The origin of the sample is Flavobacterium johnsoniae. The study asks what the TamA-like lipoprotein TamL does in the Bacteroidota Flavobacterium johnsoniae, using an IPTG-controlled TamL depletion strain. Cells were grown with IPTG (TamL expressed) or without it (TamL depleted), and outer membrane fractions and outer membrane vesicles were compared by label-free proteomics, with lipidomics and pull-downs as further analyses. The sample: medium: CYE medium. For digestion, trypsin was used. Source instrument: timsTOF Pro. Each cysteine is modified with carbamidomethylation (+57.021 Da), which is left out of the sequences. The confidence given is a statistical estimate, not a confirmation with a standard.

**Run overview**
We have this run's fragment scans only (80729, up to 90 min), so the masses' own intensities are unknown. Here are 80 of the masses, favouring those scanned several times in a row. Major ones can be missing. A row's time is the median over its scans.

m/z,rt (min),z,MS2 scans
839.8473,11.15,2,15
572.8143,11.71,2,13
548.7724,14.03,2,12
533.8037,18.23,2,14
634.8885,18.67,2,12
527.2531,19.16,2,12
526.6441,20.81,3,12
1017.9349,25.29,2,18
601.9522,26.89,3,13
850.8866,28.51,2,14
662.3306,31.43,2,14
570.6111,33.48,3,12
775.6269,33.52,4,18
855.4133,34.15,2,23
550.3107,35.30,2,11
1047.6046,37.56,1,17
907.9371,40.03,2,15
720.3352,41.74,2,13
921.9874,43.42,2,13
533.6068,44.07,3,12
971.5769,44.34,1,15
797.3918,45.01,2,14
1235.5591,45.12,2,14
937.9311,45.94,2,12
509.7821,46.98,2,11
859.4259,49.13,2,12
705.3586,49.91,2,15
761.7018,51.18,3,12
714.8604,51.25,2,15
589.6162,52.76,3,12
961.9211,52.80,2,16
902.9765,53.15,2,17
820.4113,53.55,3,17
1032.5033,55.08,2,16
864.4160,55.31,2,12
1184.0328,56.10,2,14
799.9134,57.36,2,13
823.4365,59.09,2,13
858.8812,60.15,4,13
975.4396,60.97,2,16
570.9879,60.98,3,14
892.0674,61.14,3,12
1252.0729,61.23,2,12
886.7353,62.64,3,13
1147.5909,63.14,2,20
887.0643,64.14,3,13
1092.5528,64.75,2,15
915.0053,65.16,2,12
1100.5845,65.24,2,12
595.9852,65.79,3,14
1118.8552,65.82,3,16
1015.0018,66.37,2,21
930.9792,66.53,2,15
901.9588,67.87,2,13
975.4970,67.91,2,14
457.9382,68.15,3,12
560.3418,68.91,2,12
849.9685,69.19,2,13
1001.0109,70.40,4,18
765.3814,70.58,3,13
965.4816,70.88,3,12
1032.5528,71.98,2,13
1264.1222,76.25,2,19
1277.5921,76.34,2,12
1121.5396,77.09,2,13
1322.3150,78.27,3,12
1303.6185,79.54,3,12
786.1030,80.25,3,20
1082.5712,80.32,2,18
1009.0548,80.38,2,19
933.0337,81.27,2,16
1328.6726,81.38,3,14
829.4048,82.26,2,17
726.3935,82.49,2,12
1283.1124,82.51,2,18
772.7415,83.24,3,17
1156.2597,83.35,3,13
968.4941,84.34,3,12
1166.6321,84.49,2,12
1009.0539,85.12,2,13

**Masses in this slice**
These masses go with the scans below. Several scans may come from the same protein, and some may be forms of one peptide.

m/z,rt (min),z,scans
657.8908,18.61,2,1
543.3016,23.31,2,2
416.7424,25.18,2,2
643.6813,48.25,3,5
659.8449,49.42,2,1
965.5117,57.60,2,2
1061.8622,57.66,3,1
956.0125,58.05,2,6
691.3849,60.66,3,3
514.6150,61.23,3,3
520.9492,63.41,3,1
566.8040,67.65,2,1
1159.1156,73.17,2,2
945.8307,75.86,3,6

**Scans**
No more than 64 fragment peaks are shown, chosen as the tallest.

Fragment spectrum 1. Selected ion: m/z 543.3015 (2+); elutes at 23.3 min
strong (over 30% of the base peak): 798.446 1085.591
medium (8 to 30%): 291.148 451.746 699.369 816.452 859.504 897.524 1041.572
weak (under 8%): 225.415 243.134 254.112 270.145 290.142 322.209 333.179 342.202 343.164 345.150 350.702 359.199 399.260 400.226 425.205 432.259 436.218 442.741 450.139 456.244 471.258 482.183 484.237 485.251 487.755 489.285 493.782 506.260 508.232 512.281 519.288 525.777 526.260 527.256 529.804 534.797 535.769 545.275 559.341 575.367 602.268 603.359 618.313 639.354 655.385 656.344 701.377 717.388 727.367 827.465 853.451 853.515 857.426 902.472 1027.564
Assignments: -
Potential peptides: no peptide assigned

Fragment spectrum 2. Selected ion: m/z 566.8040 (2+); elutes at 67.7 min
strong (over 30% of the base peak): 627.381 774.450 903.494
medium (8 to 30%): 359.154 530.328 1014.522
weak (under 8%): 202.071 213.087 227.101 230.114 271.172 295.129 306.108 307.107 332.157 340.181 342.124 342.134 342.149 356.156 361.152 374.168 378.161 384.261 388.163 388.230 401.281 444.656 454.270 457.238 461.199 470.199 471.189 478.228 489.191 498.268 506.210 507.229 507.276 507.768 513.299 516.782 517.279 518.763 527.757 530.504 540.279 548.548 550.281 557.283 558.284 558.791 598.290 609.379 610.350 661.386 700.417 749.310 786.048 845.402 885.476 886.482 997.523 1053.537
Assignments:
mz,ion
401.281,y3
530.328,y4
627.381,y5
774.450,y6
903.494,y7
230.114,b2
359.154,b3
845.402,b7
271.172,y2-17
384.261,y3-17
513.299,y4-17
609.379,y5-18
610.350,y5-17
885.476,y7-18
1014.522,y8-17
507.276,y8-18^2
507.768,y8-17^2
213.087,b2-17
342.134,b3-17
489.191,b4-17
558.284,p-17^2
227.101,internal-PE
374.168,internal-EFP
558.791,p-17^2 13C
Potential peptides:
- TQEFPEILR [99%]
Source protein: SusC-like TonB-dependent receptor (Fjoh_0736, A5FLZ8)

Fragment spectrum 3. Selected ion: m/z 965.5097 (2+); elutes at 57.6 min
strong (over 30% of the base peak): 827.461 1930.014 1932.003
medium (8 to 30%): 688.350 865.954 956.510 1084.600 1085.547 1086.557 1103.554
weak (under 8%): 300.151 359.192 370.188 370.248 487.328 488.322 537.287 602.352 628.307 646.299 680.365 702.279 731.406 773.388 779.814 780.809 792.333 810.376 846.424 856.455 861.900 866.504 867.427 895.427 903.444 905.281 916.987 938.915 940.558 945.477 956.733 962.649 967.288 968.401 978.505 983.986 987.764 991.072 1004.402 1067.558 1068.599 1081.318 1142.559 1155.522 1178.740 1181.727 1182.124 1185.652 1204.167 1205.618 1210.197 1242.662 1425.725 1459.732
Assignments:
mz,ion
487.328,y4
602.352,y5
827.461,y8
940.558,y9
1084.600,y11
1185.652,y12
1242.662,y13
359.192,b4
688.350,b7
846.424,b9
903.444,b10
1103.554,b12
370.248,y3-18
1067.558,y11-17
856.455,y18-18^2
1085.547,b12-18
956.510,p-18^2
1930.014,p
1086.557,b12-18 13C
Potential peptides:
- VTGTITDGTGSLPGAN(deam)VQIK [85%]
Source protein: SusC-like TonB-dependent receptor (Fjoh_0736, A5FLZ8)

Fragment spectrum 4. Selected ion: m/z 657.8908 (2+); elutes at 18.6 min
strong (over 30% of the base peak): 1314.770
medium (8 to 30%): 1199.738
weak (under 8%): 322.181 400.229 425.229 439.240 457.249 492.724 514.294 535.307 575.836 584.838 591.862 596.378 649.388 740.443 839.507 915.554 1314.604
Assignments:
mz,ion
915.554,y9
1199.738,y11
400.229,b3
584.838,b11^2
591.862,y11-17^2
575.836,b11-18^2
649.388,p-17^2
1314.770,p
Potential peptides:
- DRKTPVAVSTIK [90%]
Source protein: SusC-like TonB-dependent receptor (Fjoh_0736, A5FLZ8)

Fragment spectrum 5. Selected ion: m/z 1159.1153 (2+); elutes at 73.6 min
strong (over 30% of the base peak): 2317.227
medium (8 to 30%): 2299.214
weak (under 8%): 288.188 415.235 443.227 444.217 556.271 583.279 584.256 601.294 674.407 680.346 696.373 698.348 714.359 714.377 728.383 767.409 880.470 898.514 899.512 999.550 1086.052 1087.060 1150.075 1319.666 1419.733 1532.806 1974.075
Assignments:
mz,ion
674.407,y6
1419.733,y13
1532.806,y14
1974.075,y19
443.227,b5
601.294,b7
714.377,b8
999.550,b11
899.512,y8-17
583.279,b7-18
696.373,b8-18
767.409,b9-18
2317.227,p
Potential peptides:
- GTANVGTIALTSNSNELSEIVVK [90%]
Source protein: SusC-like TonB-dependent receptor (Fjoh_0736, A5FLZ8)

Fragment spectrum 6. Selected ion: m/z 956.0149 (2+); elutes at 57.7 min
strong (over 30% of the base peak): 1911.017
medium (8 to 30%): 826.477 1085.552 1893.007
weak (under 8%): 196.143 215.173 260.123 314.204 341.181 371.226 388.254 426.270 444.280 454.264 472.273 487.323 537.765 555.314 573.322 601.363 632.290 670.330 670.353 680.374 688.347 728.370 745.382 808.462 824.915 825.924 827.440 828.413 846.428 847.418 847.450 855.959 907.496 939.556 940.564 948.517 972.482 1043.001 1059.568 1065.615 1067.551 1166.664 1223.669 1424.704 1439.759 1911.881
Against scan 3, the neutral mass is about 18.99 Da lighter. The peaks in common include scan 3's b7, b9 and y4. Shifted by that mass: scan 3's y11 to 1065.615, y12 to 1166.664, y13 to 1223.669.
Assignments:
mz,ion
388.254,y3
487.323,y4
601.363,y5
826.477,y8
939.556,y9
1065.615,y11
1166.664,y12
1223.669,y13
1439.759,y15
827.440,y17^2
855.959,y18^2
472.273,b5
573.322,b6
688.347,b7
745.382,b8
846.428,b9
972.482,b11
1085.552,b12
1424.704,b16
371.226,y3-17
847.450,y18-17^2
341.181,b4-18
454.264,b5-18
555.314,b6-18
670.330,b7-18
828.413,b9-18
1067.551,b12-18
444.280,a5
1911.017,p
260.123,internal-TGT
940.564,y9 13C
Potential peptides:
- VTGTITDGTGS(-h2o)LPGANVQIK [85%]
Source protein: SusC-like TonB-dependent receptor (Fjoh_0736, A5FLZ8)

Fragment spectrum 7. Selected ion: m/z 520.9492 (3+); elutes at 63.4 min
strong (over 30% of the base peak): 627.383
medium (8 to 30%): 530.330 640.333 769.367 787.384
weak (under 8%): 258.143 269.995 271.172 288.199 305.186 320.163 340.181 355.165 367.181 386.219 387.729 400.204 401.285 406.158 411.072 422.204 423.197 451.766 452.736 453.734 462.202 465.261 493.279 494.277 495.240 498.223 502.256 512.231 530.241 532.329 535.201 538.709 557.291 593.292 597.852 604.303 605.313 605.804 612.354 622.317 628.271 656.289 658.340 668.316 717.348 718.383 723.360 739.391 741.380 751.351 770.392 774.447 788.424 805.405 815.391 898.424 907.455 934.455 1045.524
Against scan 2, the neutral mass is about 428.23 Da heavier. Shared peaks include that scan's y3, y4, y5 and y6. Shifted by that mass: scan 2's b2 to 658.340 (b6 here), b3 to 787.384 (b7 here).
Assignments:
mz,ion
288.199,y2
401.285,y3
530.330,y4
627.383,y5
774.447,y6
387.729,y6^2
258.143,b2
658.340,b6
787.384,b7
934.455,b8
271.172,y2-17
305.186,y5-18^2
640.333,b6-18
769.367,b7-18
406.158,internal-Q(deam)EF
Potential peptides:
- EKLGTQ(deam)EFPEILR [95%]
Source protein: SusC-like TonB-dependent receptor (Fjoh_0736, A5FLZ8)

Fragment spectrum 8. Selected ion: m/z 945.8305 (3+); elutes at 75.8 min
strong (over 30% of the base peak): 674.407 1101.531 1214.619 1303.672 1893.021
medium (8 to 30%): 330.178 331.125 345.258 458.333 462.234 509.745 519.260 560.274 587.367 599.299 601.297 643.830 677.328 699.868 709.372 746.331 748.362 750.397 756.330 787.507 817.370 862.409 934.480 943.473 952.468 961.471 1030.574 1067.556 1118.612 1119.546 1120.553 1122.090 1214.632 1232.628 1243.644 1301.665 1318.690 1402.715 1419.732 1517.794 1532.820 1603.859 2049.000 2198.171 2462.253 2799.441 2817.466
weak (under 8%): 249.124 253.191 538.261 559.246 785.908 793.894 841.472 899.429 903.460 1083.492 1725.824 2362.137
Relative to scan 5, this peptide measures about 518.25 Da heavier. The peaks in common include that scan's y6, y13 and y14. Shifted by that mass: scan 5's b5 to 961.471 (b10 here), b7 to 1119.546 (b12 here), b8 to 1232.628 (b13 here), b11 to 1517.794 (b16 here).
Assignments:
mz,ion
458.333,y4
587.367,y5
674.407,y6
787.507,y7
1030.574,y9
1318.690,y12
1419.732,y13
1532.820,y14
1603.859,y15
249.124,b2
462.234,b4
519.260,b5
677.328,b7
748.362,b8
862.409,b9
961.471,b10
1119.546,b12
1232.628,b13
1303.672,b14
1517.794,b16
2049.000,b21
1214.632,y11-17
1301.665,y12-17
1402.715,y13-17
1122.090,y22-17^2
330.178,b3-18
559.246,b6-17
943.473,b10-18
1101.531,b12-18
1214.619,b13-18
331.125,internal-SNE
Potential peptides:
- FTVNGGTANVGTIALTSNSNELSEIVVK [99%]
Source protein: SusC-like TonB-dependent receptor (Fjoh_0736, A5FLZ8)

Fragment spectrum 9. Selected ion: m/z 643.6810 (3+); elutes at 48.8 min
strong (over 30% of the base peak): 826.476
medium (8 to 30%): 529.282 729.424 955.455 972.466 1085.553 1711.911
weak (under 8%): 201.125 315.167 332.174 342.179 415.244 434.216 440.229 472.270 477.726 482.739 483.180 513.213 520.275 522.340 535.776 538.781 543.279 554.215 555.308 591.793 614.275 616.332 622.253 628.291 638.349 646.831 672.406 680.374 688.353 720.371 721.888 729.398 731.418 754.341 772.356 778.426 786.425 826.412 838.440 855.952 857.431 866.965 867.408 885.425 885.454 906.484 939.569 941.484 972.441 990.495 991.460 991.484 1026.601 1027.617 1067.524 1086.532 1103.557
Compared with scan 3, the neutral mass is about 0.98 Da lighter. The peaks in common include that scan's b7 and b12. Shifted by that mass: scan 3's y8 to 826.476, y9 to 939.569.
Assignments:
mz,ion
672.406,y6
729.424,y7
826.476,y8
939.569,y9
1026.601,y10
729.398,y15^2
201.125,b2
472.270,b5
688.353,b7
1103.557,b12
720.371,y15-18^2
1711.911,y18-17
855.952,y18-18^2
906.484,y19-18^2
555.308,b6-18
885.425,b10-18
972.466,b11-18
1085.553,b12-18
342.179,internal-NVQ
Potential peptides:
- VTGTITDGTGSLPGANVQIK [90%]
Source protein: SusC-like TonB-dependent receptor (Fjoh_0736, A5FLZ8)

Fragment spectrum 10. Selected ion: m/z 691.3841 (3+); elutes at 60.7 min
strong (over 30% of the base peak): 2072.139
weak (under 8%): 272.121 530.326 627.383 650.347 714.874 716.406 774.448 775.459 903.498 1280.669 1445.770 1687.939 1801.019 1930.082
Relative to scan 2, the neutral mass is about 939.54 Da heavier. Recurring here: scan 2's y4, y5, y6 and y7.
Assignments:
mz,ion
530.326,y4
627.383,y5
774.448,y6
903.498,y7
1687.939,y14
1801.019,y15
1930.082,y16
272.121,b3
1445.770,b13
1280.669,b12-18
714.874,b13-17^2
2072.139,p
Potential peptides:
- AAEIKEKLGTQEFPEILR [90%]
Source protein: SusC-like TonB-dependent receptor (Fjoh_0736, A5FLZ8)

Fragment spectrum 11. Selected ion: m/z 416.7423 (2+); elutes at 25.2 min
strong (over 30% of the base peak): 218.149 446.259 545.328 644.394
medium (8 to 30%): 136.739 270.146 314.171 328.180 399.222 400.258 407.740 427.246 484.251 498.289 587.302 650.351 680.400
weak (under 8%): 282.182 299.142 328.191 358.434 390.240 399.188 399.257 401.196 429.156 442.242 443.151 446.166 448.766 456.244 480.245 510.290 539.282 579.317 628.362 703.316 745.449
Assignments:
mz,ion
218.149,y2
446.259,y4
545.328,y5
644.394,y6
745.449,y7
270.146,b3-18
407.740,p-18^2
314.171,internal-VVD
399.222,internal-VDIA
Potential peptides:
- STVVDIAK [99%]
Source protein: SusC-like TonB-dependent receptor (Fjoh_0736, A5FLZ8)

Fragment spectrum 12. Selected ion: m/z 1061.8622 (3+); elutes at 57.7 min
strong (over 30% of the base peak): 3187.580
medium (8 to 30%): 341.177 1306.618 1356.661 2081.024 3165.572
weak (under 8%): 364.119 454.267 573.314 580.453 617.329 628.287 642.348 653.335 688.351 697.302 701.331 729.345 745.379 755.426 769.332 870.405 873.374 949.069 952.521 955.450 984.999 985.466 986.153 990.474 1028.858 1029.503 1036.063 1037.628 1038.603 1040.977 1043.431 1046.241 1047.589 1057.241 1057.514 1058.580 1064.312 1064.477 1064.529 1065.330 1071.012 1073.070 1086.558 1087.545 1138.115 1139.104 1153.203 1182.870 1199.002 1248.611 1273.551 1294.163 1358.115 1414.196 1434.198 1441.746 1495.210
Compared with scan 9, the neutral mass is about 1254.54 Da heavier. Shared peaks include that scan's b7. Moved by the same mass, divided by the ion's charge: scan 9's y8 to 2081.024 (y21 here), y15^2 to 1356.661 (y28^2 here).
Assignments:
mz,ion
769.332,y7
1273.551,y13
701.331,y14^2
2081.024,y21
1248.611,y26^2
1356.661,y28^2
573.314,b6
688.351,b7
745.379,b8
990.474,b11
628.287,y13-18^2
955.450,y19-17^2
341.177,b4-18
454.267,b5-18
Potential peptides:
- VTGTITDGTGSLPGANVQIKGSSTATSTDFDGK [90%]
Source protein: SusC-like TonB-dependent receptor (Fjoh_0736, A5FLZ8)

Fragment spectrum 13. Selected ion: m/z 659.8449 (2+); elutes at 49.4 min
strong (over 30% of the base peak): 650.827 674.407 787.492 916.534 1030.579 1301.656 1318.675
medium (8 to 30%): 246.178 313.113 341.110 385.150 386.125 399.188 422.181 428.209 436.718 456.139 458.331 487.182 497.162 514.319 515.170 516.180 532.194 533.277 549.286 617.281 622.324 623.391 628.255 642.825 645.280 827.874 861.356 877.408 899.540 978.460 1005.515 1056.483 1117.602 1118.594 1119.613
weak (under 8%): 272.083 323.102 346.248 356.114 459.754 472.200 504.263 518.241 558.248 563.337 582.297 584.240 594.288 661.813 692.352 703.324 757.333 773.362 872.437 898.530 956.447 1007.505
Relative to scan 8, the neutral mass is about 1516.79 Da lighter. The peaks in common include scan 8's y4, y6, y7 and y9. Moved by the same mass: that scan's b21 to 532.194 (b5 here).
Assignments:
mz,ion
246.178,y2
458.331,y4
674.407,y6
787.492,y7
916.534,y8
1030.579,y9
1117.602,y10
532.194,b5
645.280,b6
861.356,b8
898.530,y8-18
272.083,b3-17
385.150,b4-18
386.125,b4-17
515.170,b5-17
628.255,b6-17
1056.483,b10-17
1318.675,p
899.540,y8-18 13C
Potential peptides:
- SNSNELSEIVVK [99%]
Source protein: SusC-like TonB-dependent receptor (Fjoh_0736, A5FLZ8)

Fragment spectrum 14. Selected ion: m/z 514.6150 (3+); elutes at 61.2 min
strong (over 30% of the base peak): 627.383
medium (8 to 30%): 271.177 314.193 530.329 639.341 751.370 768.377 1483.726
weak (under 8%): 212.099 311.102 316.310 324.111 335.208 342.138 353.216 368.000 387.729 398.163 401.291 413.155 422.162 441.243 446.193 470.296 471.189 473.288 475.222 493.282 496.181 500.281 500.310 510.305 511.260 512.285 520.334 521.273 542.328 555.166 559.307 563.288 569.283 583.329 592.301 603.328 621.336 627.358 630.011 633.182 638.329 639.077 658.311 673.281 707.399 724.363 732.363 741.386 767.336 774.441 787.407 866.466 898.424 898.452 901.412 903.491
Compared with scan 7, this peptide measures about 19.00 Da lighter. Recurring here: scan 7's y3, y4, y5, y6 and y6^2. Shifted by that mass: that scan's b6 to 639.341, b7 to 768.377.
Assignments:
mz,ion
401.291,y3
530.329,y4
627.383,y5
314.193,y5^2
774.441,y6
387.729,y6^2
903.491,y7
353.216,b3
639.341,b6
768.377,b7
271.177,y2-17
707.399,y12-17^2
335.208,b3-18
493.282,b5-18
621.336,b6-18
751.370,b7-17
898.424,b8-17
Potential peptides:
- (pyro)-EKLGTQEFPEILR [70%]
Source protein: SusC-like TonB-dependent receptor (Fjoh_0736, A5FLZ8), if the peptide is right

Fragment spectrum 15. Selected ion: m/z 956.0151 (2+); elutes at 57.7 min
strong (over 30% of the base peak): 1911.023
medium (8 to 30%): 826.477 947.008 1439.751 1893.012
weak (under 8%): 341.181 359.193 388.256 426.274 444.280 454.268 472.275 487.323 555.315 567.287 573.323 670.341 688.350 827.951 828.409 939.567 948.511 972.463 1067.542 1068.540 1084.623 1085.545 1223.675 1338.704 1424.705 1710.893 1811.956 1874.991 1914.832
Same precursor as scan 6 and at about the same time. A modification may sit on another residue here, which would move the fragments between the two sites. Shared peaks include that scan's b12, b16, y3, y4, y8, y9, y13 and y15.
Assignments:
mz,ion
388.256,y3
487.323,y4
826.477,y8
939.567,y9
1223.675,y13
1338.704,y14
1439.751,y15
1710.893,y18
1811.956,y19
359.193,b4
472.275,b5
573.323,b6
688.350,b7
828.409,b9
972.463,b11
1085.545,b12
1424.705,b16
341.181,b4-18
454.268,b5-18
555.315,b6-18
670.341,b7-18
1067.542,b12-18
444.280,a5
947.008,p-18^2
1911.023,p
567.287,internal-PGANVQ
1068.540,b12-18 13C
Potential peptides:
- VTGTITDGT(-h2o)GSLPGANVQIK [55%]
- VTGTITDGTGS(-h2o)LPGANVQIK [30%]
These differ only in where the modification sits.
Source protein: SusC-like TonB-dependent receptor (Fjoh_0736, A5FLZ8)

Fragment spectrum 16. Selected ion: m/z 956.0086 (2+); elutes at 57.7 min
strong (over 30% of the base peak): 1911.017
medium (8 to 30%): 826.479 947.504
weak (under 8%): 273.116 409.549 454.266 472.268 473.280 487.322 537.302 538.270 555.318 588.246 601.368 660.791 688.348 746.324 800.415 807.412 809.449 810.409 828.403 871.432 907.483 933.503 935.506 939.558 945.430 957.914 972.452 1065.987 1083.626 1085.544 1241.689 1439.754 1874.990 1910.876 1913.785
Assignments:
mz,ion
487.322,y4
601.368,y5
826.479,y8
939.558,y9
1083.626,y11
1241.689,y13
1439.754,y15
472.268,b5
555.318,b6
828.403,b9
972.452,b11
1085.544,b12
809.449,y8-17
454.266,b5-18
537.302,b6-18
810.409,b9-18
800.415,a9
947.504,p-17^2
1911.017,p
Potential peptides:
- VTGTIT(-h2o)DGTGSLPGANVQIK [35%]
Source protein: SusC-like TonB-dependent receptor (Fjoh_0736, A5FLZ8), if the peptide is right

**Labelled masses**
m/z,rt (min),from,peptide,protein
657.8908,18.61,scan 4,DRKTPVAVSTIK,SusC-like TonB-dependent receptor (A5FLZ8)
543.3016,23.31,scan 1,unknown,-
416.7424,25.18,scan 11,STVVDIAK,SusC-like TonB-dependent receptor (A5FLZ8)
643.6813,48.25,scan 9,VTGTITDGTGSLPGANVQIK,SusC-like TonB-dependent receptor (A5FLZ8)
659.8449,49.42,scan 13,SNSNELSEIVVK,SusC-like TonB-dependent receptor (A5FLZ8)
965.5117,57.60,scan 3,VTGTITDGTGSLPGAN(deam)VQIK,SusC-like TonB-dependent receptor (A5FLZ8)
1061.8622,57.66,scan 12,VTGTITDGTGSLPGANVQIKGSSTATSTDFDGK,SusC-like TonB-dependent receptor (A5FLZ8)
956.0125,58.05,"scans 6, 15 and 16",VTGTITDGTGS(-h2o)LPGANVQIK,SusC-like TonB-dependent receptor (A5FLZ8)
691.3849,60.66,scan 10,AAEIKEKLGTQEFPEILR,SusC-like TonB-dependent receptor (A5FLZ8)
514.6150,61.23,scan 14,(pyro)-EKLGTQEFPEILR (uncertain),"SusC-like TonB-dependent receptor (A5FLZ8), if the peptide is right"
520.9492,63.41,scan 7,EKLGTQ(deam)EFPEILR,SusC-like TonB-dependent receptor (A5FLZ8)
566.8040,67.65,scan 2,TQEFPEILR,SusC-like TonB-dependent receptor (A5FLZ8)
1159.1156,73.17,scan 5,GTANVGTIALTSNSNELSEIVVK,SusC-like TonB-dependent receptor (A5FLZ8)
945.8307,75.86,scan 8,FTVNGGTANVGTIALTSNSNELSEIVVK,SusC-like TonB-dependent receptor (A5FLZ8)

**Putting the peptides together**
- Scans 2, 3, 4, 5, 6, 7, 8, 9, 10, 11, 12, 13 and 15: 10 peptides of SusC-like TonB-dependent receptor (Fjoh_0736, A5FLZ8). These scans cover residues 26-58 and 84-149 of its 942 residues. Scans 14 and 16 may belong here too.